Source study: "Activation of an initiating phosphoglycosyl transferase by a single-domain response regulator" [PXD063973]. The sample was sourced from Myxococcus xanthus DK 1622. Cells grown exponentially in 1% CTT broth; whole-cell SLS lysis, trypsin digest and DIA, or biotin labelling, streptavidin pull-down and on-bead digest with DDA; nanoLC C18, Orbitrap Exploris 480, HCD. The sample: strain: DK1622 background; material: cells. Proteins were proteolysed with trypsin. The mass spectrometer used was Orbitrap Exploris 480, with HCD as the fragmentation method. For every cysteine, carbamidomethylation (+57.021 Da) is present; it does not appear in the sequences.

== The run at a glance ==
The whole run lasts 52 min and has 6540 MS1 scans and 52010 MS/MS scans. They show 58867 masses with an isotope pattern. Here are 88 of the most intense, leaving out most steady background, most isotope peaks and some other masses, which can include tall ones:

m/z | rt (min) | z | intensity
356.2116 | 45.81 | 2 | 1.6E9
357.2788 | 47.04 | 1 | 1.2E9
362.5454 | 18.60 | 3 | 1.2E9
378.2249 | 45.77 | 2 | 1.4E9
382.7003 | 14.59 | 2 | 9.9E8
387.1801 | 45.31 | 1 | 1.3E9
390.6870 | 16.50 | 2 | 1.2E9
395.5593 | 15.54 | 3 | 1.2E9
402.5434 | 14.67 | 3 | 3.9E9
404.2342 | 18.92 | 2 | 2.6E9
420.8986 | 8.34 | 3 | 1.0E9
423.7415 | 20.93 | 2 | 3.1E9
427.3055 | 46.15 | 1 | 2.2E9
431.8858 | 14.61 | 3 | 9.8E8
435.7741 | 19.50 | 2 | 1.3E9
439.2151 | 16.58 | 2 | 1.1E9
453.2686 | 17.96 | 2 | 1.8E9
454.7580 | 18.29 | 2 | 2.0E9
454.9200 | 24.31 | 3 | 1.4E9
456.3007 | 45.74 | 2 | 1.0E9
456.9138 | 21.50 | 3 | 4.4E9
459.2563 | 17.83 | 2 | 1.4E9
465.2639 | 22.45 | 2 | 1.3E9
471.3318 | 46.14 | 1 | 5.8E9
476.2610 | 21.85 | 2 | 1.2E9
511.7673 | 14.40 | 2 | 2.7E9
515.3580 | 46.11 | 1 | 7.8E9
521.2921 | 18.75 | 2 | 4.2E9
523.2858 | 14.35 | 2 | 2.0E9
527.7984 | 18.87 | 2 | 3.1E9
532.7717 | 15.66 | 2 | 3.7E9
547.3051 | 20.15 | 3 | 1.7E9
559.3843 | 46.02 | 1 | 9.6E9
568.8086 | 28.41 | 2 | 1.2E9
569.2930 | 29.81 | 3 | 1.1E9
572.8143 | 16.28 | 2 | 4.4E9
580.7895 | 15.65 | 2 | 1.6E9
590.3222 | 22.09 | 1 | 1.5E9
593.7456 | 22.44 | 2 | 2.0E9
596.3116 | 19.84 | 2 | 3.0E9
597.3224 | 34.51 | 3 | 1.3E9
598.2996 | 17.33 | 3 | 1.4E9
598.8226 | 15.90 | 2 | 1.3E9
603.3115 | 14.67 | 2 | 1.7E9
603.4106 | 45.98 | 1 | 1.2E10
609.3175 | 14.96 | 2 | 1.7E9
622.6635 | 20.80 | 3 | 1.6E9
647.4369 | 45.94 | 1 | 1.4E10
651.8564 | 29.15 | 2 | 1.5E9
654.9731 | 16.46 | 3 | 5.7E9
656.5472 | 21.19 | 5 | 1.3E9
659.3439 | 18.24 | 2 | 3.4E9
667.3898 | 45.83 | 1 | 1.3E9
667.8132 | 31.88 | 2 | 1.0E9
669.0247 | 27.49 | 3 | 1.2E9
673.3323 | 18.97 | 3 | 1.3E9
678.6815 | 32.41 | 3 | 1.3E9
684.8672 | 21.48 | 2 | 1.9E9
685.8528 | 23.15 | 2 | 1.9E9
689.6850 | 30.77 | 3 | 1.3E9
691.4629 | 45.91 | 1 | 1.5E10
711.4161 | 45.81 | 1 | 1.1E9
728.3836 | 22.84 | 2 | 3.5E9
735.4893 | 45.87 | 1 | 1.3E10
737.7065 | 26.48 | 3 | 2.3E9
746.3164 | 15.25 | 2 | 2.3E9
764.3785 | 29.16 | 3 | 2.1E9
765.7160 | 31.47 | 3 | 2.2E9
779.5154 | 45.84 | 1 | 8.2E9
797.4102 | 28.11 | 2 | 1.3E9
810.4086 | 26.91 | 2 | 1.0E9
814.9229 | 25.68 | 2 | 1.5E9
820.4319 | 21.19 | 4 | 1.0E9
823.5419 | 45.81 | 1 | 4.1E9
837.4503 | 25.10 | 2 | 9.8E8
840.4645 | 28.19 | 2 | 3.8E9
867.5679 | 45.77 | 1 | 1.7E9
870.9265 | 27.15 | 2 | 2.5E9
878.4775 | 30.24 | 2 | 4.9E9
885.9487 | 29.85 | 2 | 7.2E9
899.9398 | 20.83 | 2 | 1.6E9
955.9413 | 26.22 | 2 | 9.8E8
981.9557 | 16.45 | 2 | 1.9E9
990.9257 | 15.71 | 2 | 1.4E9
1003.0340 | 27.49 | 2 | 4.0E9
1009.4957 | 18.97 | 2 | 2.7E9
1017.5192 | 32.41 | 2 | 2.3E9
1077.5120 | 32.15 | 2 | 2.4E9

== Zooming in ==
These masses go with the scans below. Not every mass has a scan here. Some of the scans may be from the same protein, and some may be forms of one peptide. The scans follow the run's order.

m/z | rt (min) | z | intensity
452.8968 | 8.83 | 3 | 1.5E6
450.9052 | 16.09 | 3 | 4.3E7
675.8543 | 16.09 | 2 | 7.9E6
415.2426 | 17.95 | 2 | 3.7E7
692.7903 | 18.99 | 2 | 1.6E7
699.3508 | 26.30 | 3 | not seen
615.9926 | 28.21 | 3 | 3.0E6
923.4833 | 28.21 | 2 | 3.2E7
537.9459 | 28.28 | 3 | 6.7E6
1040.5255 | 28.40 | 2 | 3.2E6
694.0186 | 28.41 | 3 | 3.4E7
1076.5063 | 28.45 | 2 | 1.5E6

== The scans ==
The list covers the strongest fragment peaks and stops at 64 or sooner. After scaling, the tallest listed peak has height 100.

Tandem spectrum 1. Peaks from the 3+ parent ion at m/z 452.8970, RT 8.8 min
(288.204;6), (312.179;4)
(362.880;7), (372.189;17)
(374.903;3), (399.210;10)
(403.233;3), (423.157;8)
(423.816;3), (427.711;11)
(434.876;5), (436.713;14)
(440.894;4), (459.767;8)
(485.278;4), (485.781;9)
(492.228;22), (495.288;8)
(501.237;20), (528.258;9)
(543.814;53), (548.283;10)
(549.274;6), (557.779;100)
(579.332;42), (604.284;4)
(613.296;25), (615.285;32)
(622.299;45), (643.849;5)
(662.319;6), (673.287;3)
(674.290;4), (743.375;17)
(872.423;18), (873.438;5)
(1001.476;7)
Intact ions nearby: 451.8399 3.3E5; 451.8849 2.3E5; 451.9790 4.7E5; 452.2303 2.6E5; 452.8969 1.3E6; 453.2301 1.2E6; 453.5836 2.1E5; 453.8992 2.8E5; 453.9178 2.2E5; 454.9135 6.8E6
Putative peptide: LELEEKSESHR
Reliability: 99%
Not ruled out: none found
Source protein: Energy-dependent translational throttle protein EttA (mac1, Q1DEU5)
Fragment matches:
(288.204;6) [unassigned], (312.179;4) [y2]
(362.880;7) [unassigned], (372.189;17) [y6^2]
(374.903;3) [unassigned], (399.210;10) [y3]
(403.233;3) [unassigned], (423.157;8) [unassigned]
(423.816;3) [unassigned], (427.711;11) [y7-H2O^2]
(434.876;5) [unassigned], (436.713;14) [y7^2]
(440.894;4) [unassigned], (459.767;8) [unassigned]
(485.278;4) [unassigned], (485.781;9) [unassigned]
(492.228;22) [y8-H2O^2], (495.288;8) [unassigned]
(501.237;20) [y8^2], (528.258;9) [y4]
(543.814;53) [unassigned], (548.283;10) [unassigned]
(549.274;6) [y9-NH3^2], (557.779;100) [y9^2]
(579.332;42) [unassigned], (604.284;4) [unassigned]
(613.296;25) [y10-H2O^2], (615.285;32) [y5]
(622.299;45) [y10^2], (643.849;5) [unassigned]
(662.319;6) [unassigned], (673.287;3) [unassigned]
(674.290;4) [unassigned], (743.375;17) [y6]
(872.423;18) [y7], (873.438;5) [unassigned]
(1001.476;7) [y8]

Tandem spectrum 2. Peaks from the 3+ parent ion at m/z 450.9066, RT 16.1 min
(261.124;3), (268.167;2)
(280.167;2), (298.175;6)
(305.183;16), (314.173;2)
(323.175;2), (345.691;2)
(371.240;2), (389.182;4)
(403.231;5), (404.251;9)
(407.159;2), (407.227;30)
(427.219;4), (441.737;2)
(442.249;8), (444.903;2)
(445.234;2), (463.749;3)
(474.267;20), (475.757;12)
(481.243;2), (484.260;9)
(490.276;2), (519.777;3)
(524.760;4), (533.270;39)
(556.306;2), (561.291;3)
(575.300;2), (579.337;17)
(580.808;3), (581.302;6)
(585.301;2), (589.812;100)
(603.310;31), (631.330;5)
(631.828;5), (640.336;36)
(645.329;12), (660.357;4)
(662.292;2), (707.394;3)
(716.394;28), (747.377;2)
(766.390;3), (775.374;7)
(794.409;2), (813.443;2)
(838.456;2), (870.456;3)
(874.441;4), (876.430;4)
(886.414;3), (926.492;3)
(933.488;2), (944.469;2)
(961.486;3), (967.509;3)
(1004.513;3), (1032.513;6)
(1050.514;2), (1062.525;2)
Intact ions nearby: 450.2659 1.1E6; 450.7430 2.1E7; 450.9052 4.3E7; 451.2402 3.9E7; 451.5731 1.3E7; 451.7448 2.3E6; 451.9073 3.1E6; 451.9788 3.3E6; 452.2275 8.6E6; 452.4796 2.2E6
Putative peptide: ATLDRFNEVSAK
Reliability: 99%
Not ruled out: none found
Source protein: Energy-dependent translational throttle protein EttA (mac1, Q1DEU5)
Fragment matches:
(261.124;3) [unassigned], (268.167;2) [b3-H2O]
(280.167;2) [unassigned], (298.175;6) [unassigned]
(305.183;16) [y3], (314.173;2) [unassigned]
(323.175;2) [unassigned], (345.691;2) [unassigned]
(371.240;2) [unassigned], (389.182;4) [unassigned]
(403.231;5) [unassigned], (404.251;9) [y4]
(407.159;2) [unassigned], (407.227;30) [unassigned]
(427.219;4) [unassigned], (441.737;2) [unassigned]
(442.249;8) [unassigned], (444.903;2) [precursor-H2O^3]
(445.234;2) [precursor-NH3^3], (463.749;3) [unassigned]
(474.267;20) [unassigned], (475.757;12) [y8^2]
(481.243;2) [unassigned], (484.260;9) [unassigned]
(490.276;2) [unassigned], (519.777;3) [unassigned]
(524.760;4) [y9-NH3^2], (533.270;39) [y9^2]
(556.306;2) [unassigned], (561.291;3) [unassigned]
(575.300;2) [unassigned], (579.337;17) [unassigned]
(580.808;3) [y10-H2O^2], (581.302;6) [y10-NH3^2]
(585.301;2) [unassigned], (589.812;100) [y10^2]
(603.310;31) [unassigned], (631.330;5) [y11-H2O^2]
(631.828;5) [y11-NH3^2], (640.336;36) [y11^2]
(645.329;12) [unassigned], (660.357;4) [unassigned]
(662.292;2) [unassigned], (707.394;3) [unassigned]
(716.394;28) [unassigned], (747.377;2) [unassigned]
(766.390;3) [unassigned], (775.374;7) [unassigned]
(794.409;2) [y7], (813.443;2) [unassigned]
(838.456;2) [unassigned], (870.456;3) [unassigned]
(874.441;4) [unassigned], (876.430;4) [unassigned]
(886.414;3) [unassigned], (926.492;3) [unassigned]
(933.488;2) [y8-NH3], (944.469;2) [unassigned]
(961.486;3) [unassigned], (967.509;3) [unassigned]
(1004.513;3) [unassigned], (1032.513;6) [unassigned]
(1050.514;2) [unassigned], (1062.525;2) [unassigned]
Probably mixed in: SPLEAVER, charge 2, m/z 450.74; its peaks: b3 298.18; y3 403.23; b4 427.22; y4 474.27; y5 603.31; y6 716.39; y7 813.44

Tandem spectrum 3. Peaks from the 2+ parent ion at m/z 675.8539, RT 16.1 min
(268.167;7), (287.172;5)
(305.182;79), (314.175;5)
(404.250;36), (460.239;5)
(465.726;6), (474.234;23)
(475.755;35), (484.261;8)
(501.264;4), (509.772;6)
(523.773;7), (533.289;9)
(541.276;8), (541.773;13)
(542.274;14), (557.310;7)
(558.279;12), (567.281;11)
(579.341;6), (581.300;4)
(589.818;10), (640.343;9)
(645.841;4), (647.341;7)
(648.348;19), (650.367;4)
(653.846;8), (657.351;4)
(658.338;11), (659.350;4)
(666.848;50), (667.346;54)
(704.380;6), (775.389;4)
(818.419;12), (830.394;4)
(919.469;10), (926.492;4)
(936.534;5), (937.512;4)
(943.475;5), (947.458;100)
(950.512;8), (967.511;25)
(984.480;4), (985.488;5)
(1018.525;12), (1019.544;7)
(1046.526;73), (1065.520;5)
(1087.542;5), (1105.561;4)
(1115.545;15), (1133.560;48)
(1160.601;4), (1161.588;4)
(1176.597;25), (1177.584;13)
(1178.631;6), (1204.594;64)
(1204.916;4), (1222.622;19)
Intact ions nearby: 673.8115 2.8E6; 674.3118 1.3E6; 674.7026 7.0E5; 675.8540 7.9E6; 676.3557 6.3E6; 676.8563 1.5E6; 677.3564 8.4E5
Same neutral mass as scan 2, at another charge and at about the same time. Recurring here: that scan's y3, y4, y8^2, y10^2 and y11^2.
Putative peptide: ATLDRFNEVSAK
Reliability: 99%
Not ruled out: none found
Source protein: Energy-dependent translational throttle protein EttA (mac1, Q1DEU5)
Fragment matches:
(268.167;7) [b3-H2O], (287.172;5) [y3-H2O]
(305.182;79) [y3], (314.175;5) [unassigned]
(404.250;36) [y4], (460.239;5) [unassigned]
(465.726;6) [b8-NH3^2], (474.234;23) [b8^2]
(475.755;35) [y8^2], (484.261;8) [unassigned]
(501.264;4) [unassigned], (509.772;6) [unassigned]
(523.773;7) [b9^2], (533.289;9) [y5]
(541.276;8) [unassigned], (541.773;13) [unassigned]
(542.274;14) [unassigned], (557.310;7) [b5]
(558.279;12) [b10-H2O^2], (567.281;11) [b10^2]
(579.341;6) [unassigned], (581.300;4) [y10-NH3^2]
(589.818;10) [y10^2], (640.343;9) [y11^2]
(645.841;4) [unassigned], (647.341;7) [y6]
(648.348;19) [unassigned], (650.367;4) [unassigned]
(653.846;8) [unassigned], (657.351;4) [unassigned]
(658.338;11) [unassigned], (659.350;4) [unassigned]
(666.848;50) [precursor-H2O^2], (667.346;54) [precursor-NH3^2]
(704.380;6) [b6], (775.389;4) [unassigned]
(818.419;12) [b7], (830.394;4) [unassigned]
(919.469;10) [a8], (926.492;4) [unassigned]
(936.534;5) [unassigned], (937.512;4) [unassigned]
(943.475;5) [unassigned], (947.458;100) [b8]
(950.512;8) [y8], (967.511;25) [unassigned]
(984.480;4) [unassigned], (985.488;5) [unassigned]
(1018.525;12) [unassigned], (1019.544;7) [unassigned]
(1046.526;73) [b9], (1065.520;5) [y9]
(1087.542;5) [unassigned], (1105.561;4) [a10]
(1115.545;15) [b10-H2O], (1133.560;48) [b10]
(1160.601;4) [y10-H2O], (1161.588;4) [y10-NH3]
(1176.597;25) [a11], (1177.584;13) [unassigned]
(1178.631;6) [y10], (1204.594;64) [b11]
(1204.916;4) [unassigned], (1222.622;19) [unassigned]

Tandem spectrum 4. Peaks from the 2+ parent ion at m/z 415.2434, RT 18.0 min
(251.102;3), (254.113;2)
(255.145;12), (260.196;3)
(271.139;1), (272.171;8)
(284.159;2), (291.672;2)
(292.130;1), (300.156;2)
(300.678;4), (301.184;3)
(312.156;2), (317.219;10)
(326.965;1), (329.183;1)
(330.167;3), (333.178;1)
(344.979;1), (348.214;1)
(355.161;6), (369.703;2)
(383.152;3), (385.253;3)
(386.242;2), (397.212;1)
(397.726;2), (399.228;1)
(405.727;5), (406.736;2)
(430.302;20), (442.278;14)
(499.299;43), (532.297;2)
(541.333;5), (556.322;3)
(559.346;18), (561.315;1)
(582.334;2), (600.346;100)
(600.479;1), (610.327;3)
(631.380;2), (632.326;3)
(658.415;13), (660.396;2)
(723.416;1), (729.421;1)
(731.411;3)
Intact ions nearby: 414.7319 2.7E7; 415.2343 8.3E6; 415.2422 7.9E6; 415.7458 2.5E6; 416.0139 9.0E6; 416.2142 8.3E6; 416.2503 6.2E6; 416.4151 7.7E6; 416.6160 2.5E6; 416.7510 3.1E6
Putative peptide: GNVELGLK
Reliability: 99%
Not ruled out: none found
Source protein: Energy-dependent translational throttle protein EttA (mac1, Q1DEU5)
Fragment matches:
(251.102;3) [unassigned], (254.113;2) [b3-NH3]
(255.145;12) [unassigned], (260.196;3) [y2]
(271.139;1) [b3], (272.171;8) [unassigned]
(284.159;2) [unassigned], (291.672;2) [unassigned]
(292.130;1) [unassigned], (300.156;2) [internal ELG]
(300.678;4) [unassigned], (301.184;3) [unassigned]
(312.156;2) [unassigned], (317.219;10) [y3]
(326.965;1) [unassigned], (329.183;1) [unassigned]
(330.167;3) [unassigned], (333.178;1) [unassigned]
(344.979;1) [unassigned], (348.214;1) [unassigned]
(355.161;6) [unassigned], (369.703;2) [unassigned]
(383.152;3) [b4-NH3], (385.253;3) [unassigned]
(386.242;2) [unassigned], (397.212;1) [unassigned]
(397.726;2) [unassigned], (399.228;1) [unassigned]
(405.727;5) [unassigned], (406.736;2) [unassigned]
(430.302;20) [y4], (442.278;14) [unassigned]
(499.299;43) [unassigned], (532.297;2) [unassigned]
(541.333;5) [y5-H2O], (556.322;3) [unassigned]
(559.346;18) [y5], (561.315;1) [unassigned]
(582.334;2) [unassigned], (600.346;100) [unassigned]
(600.479;1) [unassigned], (610.327;3) [unassigned]
(631.380;2) [unassigned], (632.326;3) [unassigned]
(658.415;13) [y6], (660.396;2) [unassigned]
(723.416;1) [unassigned], (729.421;1) [unassigned]
(731.411;3) [unassigned]
Probably mixed in: DITGGLPR, charge 2, m/z 414.73; its peaks: y2 272.17; b3 330.17; y3 385.25; y4 442.28; y5 499.30; y6 600.35

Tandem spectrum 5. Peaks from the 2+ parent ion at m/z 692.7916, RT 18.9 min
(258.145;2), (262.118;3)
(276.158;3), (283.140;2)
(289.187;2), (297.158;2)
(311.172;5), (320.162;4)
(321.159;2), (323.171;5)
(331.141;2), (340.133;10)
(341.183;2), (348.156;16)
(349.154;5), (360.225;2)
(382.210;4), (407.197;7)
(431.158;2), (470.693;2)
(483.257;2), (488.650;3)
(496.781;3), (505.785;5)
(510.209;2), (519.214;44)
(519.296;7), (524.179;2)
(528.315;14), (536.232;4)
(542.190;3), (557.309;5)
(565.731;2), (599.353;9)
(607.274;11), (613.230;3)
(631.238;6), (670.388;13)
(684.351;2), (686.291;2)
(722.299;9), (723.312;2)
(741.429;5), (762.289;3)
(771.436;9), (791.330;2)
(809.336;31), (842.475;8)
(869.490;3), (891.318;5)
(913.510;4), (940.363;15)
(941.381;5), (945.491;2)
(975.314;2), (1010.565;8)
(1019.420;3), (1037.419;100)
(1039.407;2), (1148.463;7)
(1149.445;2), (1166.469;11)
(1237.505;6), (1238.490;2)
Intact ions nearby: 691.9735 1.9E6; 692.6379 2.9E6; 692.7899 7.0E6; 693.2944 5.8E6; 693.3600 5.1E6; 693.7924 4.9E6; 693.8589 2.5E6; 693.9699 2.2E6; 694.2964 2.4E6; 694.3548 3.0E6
Putative peptide: FAEPMSDAEMEK
Reliability: 99%
Not ruled out: none found
Source protein: Energy-dependent translational throttle protein EttA (mac1, Q1DEU5)
Fragment matches:
(258.145;2) [y2-H2O], (262.118;3) [unassigned]
(276.158;3) [y2], (283.140;2) [unassigned]
(289.187;2) [unassigned], (297.158;2) [unassigned]
(311.172;5) [unassigned], (320.162;4) [a3]
(321.159;2) [unassigned], (323.171;5) [unassigned]
(331.141;2) [unassigned], (340.133;10) [unassigned]
(341.183;2) [unassigned], (348.156;16) [b3]
(349.154;5) [unassigned], (360.225;2) [unassigned]
(382.210;4) [unassigned], (407.197;7) [y3]
(431.158;2) [internal PMSD], (470.693;2) [y8^2]
(483.257;2) [unassigned], (488.650;3) [unassigned]
(496.781;3) [unassigned], (505.785;5) [unassigned]
(510.209;2) [y9-H2O^2], (519.214;44) [y9^2]
(519.296;7) [unassigned], (524.179;2) [unassigned]
(528.315;14) [unassigned], (536.232;4) [y4]
(542.190;3) [unassigned], (557.309;5) [unassigned]
(565.731;2) [unassigned], (599.353;9) [unassigned]
(607.274;11) [y5], (613.230;3) [unassigned]
(631.238;6) [internal PMSDAE], (670.388;13) [unassigned]
(684.351;2) [unassigned], (686.291;2) [unassigned]
(722.299;9) [y6], (723.312;2) [unassigned]
(741.429;5) [unassigned], (762.289;3) [unassigned]
(771.436;9) [unassigned], (791.330;2) [y7-H2O]
(809.336;31) [y7], (842.475;8) [unassigned]
(869.490;3) [unassigned], (891.318;5) [unassigned]
(913.510;4) [unassigned], (940.363;15) [y8]
(941.381;5) [unassigned], (945.491;2) [unassigned]
(975.314;2) [unassigned], (1010.565;8) [unassigned]
(1019.420;3) [y9-H2O], (1037.419;100) [y9]
(1039.407;2) [unassigned], (1148.463;7) [y10-H2O]
(1149.445;2) [y10-NH3], (1166.469;11) [y10]
(1237.505;6) [y11], (1238.490;2) [b11]

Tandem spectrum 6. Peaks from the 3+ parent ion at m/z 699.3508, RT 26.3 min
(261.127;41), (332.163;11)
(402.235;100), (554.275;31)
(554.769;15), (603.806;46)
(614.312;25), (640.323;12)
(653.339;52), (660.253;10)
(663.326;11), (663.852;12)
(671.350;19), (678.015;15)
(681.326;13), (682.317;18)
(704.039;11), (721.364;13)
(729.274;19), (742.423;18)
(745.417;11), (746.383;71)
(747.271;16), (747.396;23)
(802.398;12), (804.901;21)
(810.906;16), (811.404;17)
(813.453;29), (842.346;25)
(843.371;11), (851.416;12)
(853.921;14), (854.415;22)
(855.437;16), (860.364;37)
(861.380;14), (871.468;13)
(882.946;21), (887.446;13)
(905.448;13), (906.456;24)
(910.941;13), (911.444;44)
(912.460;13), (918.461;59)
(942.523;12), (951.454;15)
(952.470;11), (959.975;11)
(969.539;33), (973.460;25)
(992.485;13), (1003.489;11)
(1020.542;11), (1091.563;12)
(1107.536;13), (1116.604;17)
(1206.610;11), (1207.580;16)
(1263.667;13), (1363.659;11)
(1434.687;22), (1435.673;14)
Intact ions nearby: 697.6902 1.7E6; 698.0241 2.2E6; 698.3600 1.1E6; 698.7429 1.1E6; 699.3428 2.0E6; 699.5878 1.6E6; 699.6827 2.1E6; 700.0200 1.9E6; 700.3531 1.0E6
Putative peptide: IM(+15.99)AGVDTEFFGVAKPDPSAK
Reliability: 99%
Not ruled out: none found
Source protein: Energy-dependent translational throttle protein EttA (mac1, Q1DEU5)
Fragment matches:
(261.127;41) [b2], (332.163;11) [b3]
(402.235;100) [y4], (554.275;31) [unassigned]
(554.769;15) [unassigned], (603.806;46) [unassigned]
(614.312;25) [y6], (640.323;12) [unassigned]
(653.339;52) [unassigned], (660.253;10) [unassigned]
(663.326;11) [unassigned], (663.852;12) [unassigned]
(671.350;19) [unassigned], (678.015;15) [precursor-CH4SO^3]
(681.326;13) [unassigned], (682.317;18) [unassigned]
(704.039;11) [unassigned], (721.364;13) [unassigned]
(729.274;19) [unassigned], (742.423;18) [unassigned]
(745.417;11) [unassigned], (746.383;71) [unassigned]
(747.271;16) [unassigned], (747.396;23) [y14^2]
(802.398;12) [unassigned], (804.901;21) [y15^2]
(810.906;16) [unassigned], (811.404;17) [unassigned]
(813.453;29) [y8], (842.346;25) [unassigned]
(843.371;11) [unassigned], (851.416;12) [unassigned]
(853.921;14) [unassigned], (854.415;22) [unassigned]
(855.437;16) [unassigned], (860.364;37) [unassigned]
(861.380;14) [unassigned], (871.468;13) [unassigned]
(882.946;21) [y17^2], (887.446;13) [unassigned]
(905.448;13) [unassigned], (906.456;24) [unassigned]
(910.941;13) [unassigned], (911.444;44) [unassigned]
(912.460;13) [unassigned], (918.461;59) [y18^2]
(942.523;12) [unassigned], (951.454;15) [unassigned]
(952.470;11) [unassigned], (959.975;11) [unassigned]
(969.539;33) [y10], (973.460;25) [unassigned]
(992.485;13) [unassigned], (1003.489;11) [unassigned]
(1020.542;11) [unassigned], (1091.563;12) [unassigned]
(1107.536;13) [unassigned], (1116.604;17) [y11]
(1206.610;11) [unassigned], (1207.580;16) [unassigned]
(1263.667;13) [y12], (1363.659;11) [unassigned]
(1434.687;22) [unassigned], (1435.673;14) [unassigned]

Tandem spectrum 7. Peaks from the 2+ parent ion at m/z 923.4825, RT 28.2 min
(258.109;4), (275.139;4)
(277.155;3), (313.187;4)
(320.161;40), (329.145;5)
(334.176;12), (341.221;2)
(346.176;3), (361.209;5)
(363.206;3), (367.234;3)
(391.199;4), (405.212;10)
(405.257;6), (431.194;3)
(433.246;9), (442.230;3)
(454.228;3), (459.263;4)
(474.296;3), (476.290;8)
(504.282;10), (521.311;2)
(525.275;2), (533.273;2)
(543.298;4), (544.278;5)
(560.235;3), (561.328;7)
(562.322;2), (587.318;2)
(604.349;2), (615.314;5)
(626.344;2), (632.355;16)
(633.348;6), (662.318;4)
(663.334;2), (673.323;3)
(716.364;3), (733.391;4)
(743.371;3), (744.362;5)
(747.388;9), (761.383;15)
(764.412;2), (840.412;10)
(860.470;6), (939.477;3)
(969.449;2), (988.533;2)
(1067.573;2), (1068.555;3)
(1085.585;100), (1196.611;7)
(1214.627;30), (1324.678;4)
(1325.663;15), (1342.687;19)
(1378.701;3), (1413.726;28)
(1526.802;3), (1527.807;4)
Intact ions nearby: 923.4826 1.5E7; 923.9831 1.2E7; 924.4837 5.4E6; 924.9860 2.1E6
Putative peptide: VGYLAQEPQLDASLDVK
Reliability: 99%
Not ruled out: none found
Source protein: Energy-dependent translational throttle protein EttA (mac1, Q1DEU5)
Fragment matches:
(258.109;4) [internal QE], (275.139;4) [unassigned]
(277.155;3) [internal YL], (313.187;4) [internal LAQ]
(320.161;40) [b3], (329.145;5) [internal AQE]
(334.176;12) [internal GYL], (341.221;2) [unassigned]
(346.176;3) [unassigned], (361.209;5) [y3]
(363.206;3) [unassigned], (367.234;3) [unassigned]
(391.199;4) [unassigned], (405.212;10) [internal GYLA]
(405.257;6) [unassigned], (431.194;3) [unassigned]
(433.246;9) [b4], (442.230;3) [internal LAQE]
(454.228;3) [internal PQLD], (459.263;4) [unassigned]
(474.296;3) [y4], (476.290;8) [a5]
(504.282;10) [b5], (521.311;2) [unassigned]
(525.275;2) [unassigned], (533.273;2) [unassigned]
(543.298;4) [y10^2], (544.278;5) [unassigned]
(560.235;3) [unassigned], (561.328;7) [y5]
(562.322;2) [unassigned], (587.318;2) [unassigned]
(604.349;2) [unassigned], (615.314;5) [b6-NH3]
(626.344;2) [unassigned], (632.355;16) [y6]
(633.348;6) [unassigned], (662.318;4) [unassigned]
(663.334;2) [y12-NH3^2], (673.323;3) [unassigned]
(716.364;3) [unassigned], (733.391;4) [a7]
(743.371;3) [b7-H2O], (744.362;5) [b7-NH3]
(747.388;9) [y7], (761.383;15) [b7]
(764.412;2) [unassigned], (840.412;10) [unassigned]
(860.470;6) [y8], (939.477;3) [unassigned]
(969.449;2) [unassigned], (988.533;2) [y9]
(1067.573;2) [y10-H2O], (1068.555;3) [y10-NH3]
(1085.585;100) [y10], (1196.611;7) [b11-H2O]
(1214.627;30) [unassigned], (1324.678;4) [y12-H2O]
(1325.663;15) [y12-NH3], (1342.687;19) [y12]
(1378.701;3) [unassigned], (1413.726;28) [y13]
(1526.802;3) [y14], (1527.807;4) [y14 13C]

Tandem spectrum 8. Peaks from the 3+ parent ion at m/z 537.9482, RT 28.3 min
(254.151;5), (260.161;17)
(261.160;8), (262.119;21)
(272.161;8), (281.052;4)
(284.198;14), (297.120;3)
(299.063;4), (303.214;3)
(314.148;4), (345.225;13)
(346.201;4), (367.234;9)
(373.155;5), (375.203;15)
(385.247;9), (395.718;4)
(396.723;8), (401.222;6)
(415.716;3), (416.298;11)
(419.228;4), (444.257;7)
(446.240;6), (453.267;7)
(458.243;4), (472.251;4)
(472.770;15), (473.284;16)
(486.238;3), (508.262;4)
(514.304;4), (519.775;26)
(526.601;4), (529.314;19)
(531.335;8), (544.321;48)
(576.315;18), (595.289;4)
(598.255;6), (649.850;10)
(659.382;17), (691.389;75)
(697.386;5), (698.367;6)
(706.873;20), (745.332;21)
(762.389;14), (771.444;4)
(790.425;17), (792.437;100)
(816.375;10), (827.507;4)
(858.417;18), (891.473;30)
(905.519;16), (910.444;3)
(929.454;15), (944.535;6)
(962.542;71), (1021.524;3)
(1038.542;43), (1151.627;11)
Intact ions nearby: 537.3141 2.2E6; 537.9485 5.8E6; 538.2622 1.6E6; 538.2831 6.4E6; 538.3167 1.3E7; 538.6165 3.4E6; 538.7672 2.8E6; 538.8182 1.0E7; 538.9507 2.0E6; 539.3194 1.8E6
Putative peptide: AQNFIFTMQDLRK
Reliability: 99%
Not ruled out: none found
Source protein: Energy-dependent translational throttle protein EttA (mac1, Q1DEU5)
Fragment matches:
(254.151;5) [unassigned], (260.161;17) [unassigned]
(261.160;8) [unassigned], (262.119;21) [unassigned]
(272.161;8) [unassigned], (281.052;4) [unassigned]
(284.198;14) [unassigned], (297.120;3) [b3-NH3]
(299.063;4) [unassigned], (303.214;3) [y2]
(314.148;4) [b3], (345.225;13) [unassigned]
(346.201;4) [unassigned], (367.234;9) [unassigned]
(373.155;5) [unassigned], (375.203;15) [internal NFI]
(385.247;9) [unassigned], (395.718;4) [y6^2]
(396.723;8) [unassigned], (401.222;6) [unassigned]
(415.716;3) [unassigned], (416.298;11) [y3]
(419.228;4) [unassigned], (444.257;7) [unassigned]
(446.240;6) [y7^2], (453.267;7) [unassigned]
(458.243;4) [unassigned], (472.251;4) [unassigned]
(472.770;15) [unassigned], (473.284;16) [unassigned]
(486.238;3) [unassigned], (508.262;4) [unassigned]
(514.304;4) [y4-NH3], (519.775;26) [y8^2]
(526.601;4) [unassigned], (529.314;19) [unassigned]
(531.335;8) [unassigned], (544.321;48) [unassigned]
(576.315;18) [y9^2], (595.289;4) [unassigned]
(598.255;6) [unassigned], (649.850;10) [y10^2]
(659.382;17) [y5], (691.389;75) [unassigned]
(697.386;5) [unassigned], (698.367;6) [unassigned]
(706.873;20) [y11^2], (745.332;21) [unassigned]
(762.389;14) [y12-NH3^2], (771.444;4) [unassigned]
(790.425;17) [y6], (792.437;100) [unassigned]
(816.375;10) [unassigned], (827.507;4) [unassigned]
(858.417;18) [unassigned], (891.473;30) [y7]
(905.519;16) [unassigned], (910.444;3) [unassigned]
(929.454;15) [unassigned], (944.535;6) [unassigned]
(962.542;71) [unassigned], (1021.524;3) [y8-NH3]
(1038.542;43) [y8], (1151.627;11) [y9]
Probably mixed in: IGLTFAQGLR, charge 2, m/z 538.32; its peaks: b3 284.20; y3 345.23; b4 385.25; y4 473.28; y5 544.32; y6 691.39; y7 792.44; y8 905.52; y9 962.54

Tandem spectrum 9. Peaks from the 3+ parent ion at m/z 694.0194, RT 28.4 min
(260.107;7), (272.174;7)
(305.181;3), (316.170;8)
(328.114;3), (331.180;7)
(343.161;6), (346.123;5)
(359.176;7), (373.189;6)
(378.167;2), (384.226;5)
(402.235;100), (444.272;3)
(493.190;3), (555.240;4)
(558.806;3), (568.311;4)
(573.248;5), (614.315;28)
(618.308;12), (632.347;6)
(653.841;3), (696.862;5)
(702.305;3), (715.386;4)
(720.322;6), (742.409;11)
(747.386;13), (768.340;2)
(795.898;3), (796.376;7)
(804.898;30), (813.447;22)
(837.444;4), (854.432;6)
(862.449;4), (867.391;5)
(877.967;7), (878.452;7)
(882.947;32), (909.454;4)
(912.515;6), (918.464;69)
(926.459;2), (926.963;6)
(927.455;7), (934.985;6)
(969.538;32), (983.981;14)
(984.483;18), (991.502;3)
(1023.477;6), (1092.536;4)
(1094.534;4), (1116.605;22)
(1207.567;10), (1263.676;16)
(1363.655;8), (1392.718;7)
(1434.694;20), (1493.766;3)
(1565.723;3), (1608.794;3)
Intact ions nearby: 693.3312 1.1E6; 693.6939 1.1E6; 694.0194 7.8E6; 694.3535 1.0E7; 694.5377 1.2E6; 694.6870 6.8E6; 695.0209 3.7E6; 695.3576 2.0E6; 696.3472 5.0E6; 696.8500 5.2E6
Against scan 6, this peptide measures about 15.99 Da lighter. Recurring here: scan 6's y8, y10, y11, y12, y14^2, y15^2, y17^2 and y18^2. Moved by the same mass: that scan's b3 to 316.17.
Putative peptide: IMAGVDTEFFGVAKPDPSAK
Reliability: 99%
Not ruled out: none found
Source protein: Energy-dependent translational throttle protein EttA (mac1, Q1DEU5)
Fragment matches:
(260.107;7) [internal MAG], (272.174;7) [unassigned]
(305.181;3) [y3], (316.170;8) [b3]
(328.114;3) [internal DTE-H2O], (331.180;7) [unassigned]
(343.161;6) [internal AGVD], (346.123;5) [internal DTE]
(359.176;7) [internal MAGV], (373.189;6) [b4]
(378.167;2) [internal TEF], (384.226;5) [y4-H2O]
(402.235;100) [y4], (444.272;3) [unassigned]
(493.190;3) [internal DTEF], (555.240;4) [unassigned]
(558.806;3) [y11^2], (568.311;4) [unassigned]
(573.248;5) [unassigned], (614.315;28) [y6]
(618.308;12) [unassigned], (632.347;6) [y12^2]
(653.841;3) [unassigned], (696.862;5) [y13^2]
(702.305;3) [unassigned], (715.386;4) [unassigned]
(720.322;6) [unassigned], (742.409;11) [y7]
(747.386;13) [y14^2], (768.340;2) [unassigned]
(795.898;3) [y15-H2O^2], (796.376;7) [unassigned]
(804.898;30) [y15^2], (813.447;22) [y8]
(837.444;4) [unassigned], (854.432;6) [y16^2]
(862.449;4) [unassigned], (867.391;5) [unassigned]
(877.967;7) [unassigned], (878.452;7) [unassigned]
(882.947;32) [y17^2], (909.454;4) [y18-H2O^2]
(912.515;6) [y9], (918.464;69) [y18^2]
(926.459;2) [unassigned], (926.963;6) [unassigned]
(927.455;7) [unassigned], (934.985;6) [unassigned]
(969.538;32) [y10], (983.981;14) [y19^2]
(984.483;18) [y19^2 13C], (991.502;3) [unassigned]
(1023.477;6) [unassigned], (1092.536;4) [unassigned]
(1094.534;4) [unassigned], (1116.605;22) [y11]
(1207.567;10) [unassigned], (1263.676;16) [y12]
(1363.655;8) [unassigned], (1392.718;7) [y13]
(1434.694;20) [unassigned], (1493.766;3) [y14]
(1565.723;3) [unassigned], (1608.794;3) [y15]

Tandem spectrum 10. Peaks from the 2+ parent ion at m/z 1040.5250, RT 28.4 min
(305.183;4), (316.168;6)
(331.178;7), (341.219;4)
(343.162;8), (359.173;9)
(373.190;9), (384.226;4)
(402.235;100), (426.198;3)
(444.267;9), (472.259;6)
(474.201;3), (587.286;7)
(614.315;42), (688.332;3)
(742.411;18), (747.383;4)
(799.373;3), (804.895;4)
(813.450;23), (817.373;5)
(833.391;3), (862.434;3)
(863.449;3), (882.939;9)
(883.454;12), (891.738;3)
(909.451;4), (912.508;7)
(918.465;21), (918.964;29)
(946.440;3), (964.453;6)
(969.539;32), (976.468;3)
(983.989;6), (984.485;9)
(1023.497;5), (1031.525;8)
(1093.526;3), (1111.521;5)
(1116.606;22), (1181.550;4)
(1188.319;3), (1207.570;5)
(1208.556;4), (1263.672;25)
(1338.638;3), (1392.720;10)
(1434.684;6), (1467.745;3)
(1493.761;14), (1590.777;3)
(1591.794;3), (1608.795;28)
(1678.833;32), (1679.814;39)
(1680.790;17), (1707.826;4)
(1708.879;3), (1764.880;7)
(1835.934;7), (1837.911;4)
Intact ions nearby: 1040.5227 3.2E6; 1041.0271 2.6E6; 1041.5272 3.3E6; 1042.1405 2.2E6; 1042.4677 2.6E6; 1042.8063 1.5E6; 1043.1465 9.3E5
The same neutral mass as scan 9, in a different charge state and at about the same time. Shared peaks include scan 9's y13, y14, y14^2, y15, y15^2, y17^2, y18^2 and y19^2.
Putative peptide: IMAGVDTEFFGVAKPDPSAK
Reliability: 99%
Not ruled out: none found
Source protein: Energy-dependent translational throttle protein EttA (mac1, Q1DEU5)
Fragment matches:
(305.183;4) [y3], (316.168;6) [b3]
(331.178;7) [unassigned], (341.219;4) [unassigned]
(343.162;8) [internal AGVD], (359.173;9) [internal MAGV]
(373.190;9) [b4], (384.226;4) [y4-H2O]
(402.235;100) [y4], (426.198;3) [unassigned]
(444.267;9) [a5], (472.259;6) [b5]
(474.201;3) [unassigned], (587.286;7) [b6]
(614.315;42) [y6], (688.332;3) [b7]
(742.411;18) [y7], (747.383;4) [y14^2]
(799.373;3) [b8-H2O], (804.895;4) [y15^2]
(813.450;23) [y8], (817.373;5) [b8]
(833.391;3) [unassigned], (862.434;3) [unassigned]
(863.449;3) [unassigned], (882.939;9) [y17^2]
(883.454;12) [unassigned], (891.738;3) [unassigned]
(909.451;4) [y18-H2O^2], (912.508;7) [y9]
(918.465;21) [y18^2], (918.964;29) [y18^2 13C]
(946.440;3) [b9-H2O], (964.453;6) [b9]
(969.539;32) [y10], (976.468;3) [unassigned]
(983.989;6) [y19^2], (984.485;9) [y19^2 13C]
(1023.497;5) [unassigned], (1031.525;8) [precursor-H2O^2]
(1093.526;3) [unassigned], (1111.521;5) [b10]
(1116.606;22) [y11], (1181.550;4) [unassigned]
(1188.319;3) [unassigned], (1207.570;5) [unassigned]
(1208.556;4) [unassigned], (1263.672;25) [y12]
(1338.638;3) [b13], (1392.720;10) [y13]
(1434.684;6) [unassigned], (1467.745;3) [unassigned]
(1493.761;14) [y14], (1590.777;3) [y15-H2O]
(1591.794;3) [unassigned], (1608.795;28) [y15]
(1678.833;32) [b16], (1679.814;39) [unassigned]
(1680.790;17) [unassigned], (1707.826;4) [unassigned]
(1708.879;3) [unassigned], (1764.880;7) [y17]
(1835.934;7) [y18], (1837.911;4) [unassigned]

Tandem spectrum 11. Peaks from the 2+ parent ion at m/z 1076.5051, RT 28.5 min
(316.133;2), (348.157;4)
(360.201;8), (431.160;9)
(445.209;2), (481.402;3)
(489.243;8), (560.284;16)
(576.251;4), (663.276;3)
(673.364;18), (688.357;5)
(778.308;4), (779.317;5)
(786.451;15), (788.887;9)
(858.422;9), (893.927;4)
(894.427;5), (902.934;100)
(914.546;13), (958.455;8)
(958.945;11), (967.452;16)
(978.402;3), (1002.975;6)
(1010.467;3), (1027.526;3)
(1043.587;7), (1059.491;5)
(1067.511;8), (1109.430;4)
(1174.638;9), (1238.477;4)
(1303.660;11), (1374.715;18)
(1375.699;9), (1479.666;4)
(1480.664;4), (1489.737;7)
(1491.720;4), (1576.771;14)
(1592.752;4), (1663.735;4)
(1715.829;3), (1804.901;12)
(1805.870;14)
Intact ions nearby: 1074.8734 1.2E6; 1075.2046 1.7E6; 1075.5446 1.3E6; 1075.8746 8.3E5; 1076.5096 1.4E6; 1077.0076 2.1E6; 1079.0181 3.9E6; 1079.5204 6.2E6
Compared with scan 5, this peptide measures about 767.43 Da heavier. Recurring here: that scan's b3 and b11. Shifted by that mass: scan 5's y2 to 1043.59 (y9 here), y3 to 1174.64 (y10 here), y4 to 1303.66 (y11 here), y5 to 1374.72 (y12 here), y6 to 1489.74 (y13 here).
Putative peptide: FAEPMSDAEMEKLLAEQGR
Reliability: 99%
Not ruled out: none found
Source protein: Energy-dependent translational throttle protein EttA (mac1, Q1DEU5)
Fragment matches:
(316.133;2) [internal PMS], (348.157;4) [b3]
(360.201;8) [y3], (431.160;9) [internal PMSD]
(445.209;2) [b4], (481.402;3) [unassigned]
(489.243;8) [y4], (560.284;16) [y5]
(576.251;4) [b5], (663.276;3) [b6]
(673.364;18) [y6], (688.357;5) [unassigned]
(778.308;4) [b7], (779.317;5) [unassigned]
(786.451;15) [y7], (788.887;9) [y14^2]
(858.422;9) [unassigned], (893.927;4) [y16-H2O^2]
(894.427;5) [y16-NH3^2], (902.934;100) [y16^2]
(914.546;13) [y8], (958.455;8) [y17-H2O^2]
(958.945;11) [y17-NH3^2], (967.452;16) [y17^2]
(978.402;3) [unassigned], (1002.975;6) [y18^2]
(1010.467;3) [unassigned], (1027.526;3) [unassigned]
(1043.587;7) [y9], (1059.491;5) [unassigned]
(1067.511;8) [precursor-H2O^2], (1109.430;4) [b10]
(1174.638;9) [y10], (1238.477;4) [b11]
(1303.660;11) [y11], (1374.715;18) [y12]
(1375.699;9) [unassigned], (1479.666;4) [b13]
(1480.664;4) [b13 13C], (1489.737;7) [y13]
(1491.720;4) [unassigned], (1576.771;14) [y14]
(1592.752;4) [b14], (1663.735;4) [unassigned]
(1715.829;3) [unassigned], (1804.901;12) [unassigned]
(1805.870;14) [unassigned]

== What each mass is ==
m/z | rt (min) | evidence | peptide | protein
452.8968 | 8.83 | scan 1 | LELEEKSESHR | mac1
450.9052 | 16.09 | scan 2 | ATLDRFNEVSAK | mac1
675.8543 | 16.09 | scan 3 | ATLDRFNEVSAK | mac1
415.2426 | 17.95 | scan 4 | GNVELGLK | mac1
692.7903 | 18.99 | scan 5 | FAEPMSDAEMEK | mac1
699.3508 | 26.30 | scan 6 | IM(+15.99)AGVDTEFFGVAKPDPSAK | mac1
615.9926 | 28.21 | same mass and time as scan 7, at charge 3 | VGYLAQEPQLDASLDVK | mac1
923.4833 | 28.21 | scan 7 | VGYLAQEPQLDASLDVK | mac1
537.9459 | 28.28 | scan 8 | AQNFIFTMQDLRK | mac1
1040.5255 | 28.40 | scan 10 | IMAGVDTEFFGVAKPDPSAK | mac1
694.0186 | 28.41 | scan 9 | IMAGVDTEFFGVAKPDPSAK | mac1
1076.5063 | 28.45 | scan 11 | FAEPMSDAEMEKLLAEQGR | mac1

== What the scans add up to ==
- Scans 1, 2, 3, 4, 5, 6, 7, 8, 9, 10 and 11: 8 peptides of Energy-dependent translational throttle protein EttA (mac1, Q1DEU5). These scans cover residues 2-14, 51-95, 99-129 and 257-267 of its 559 residues.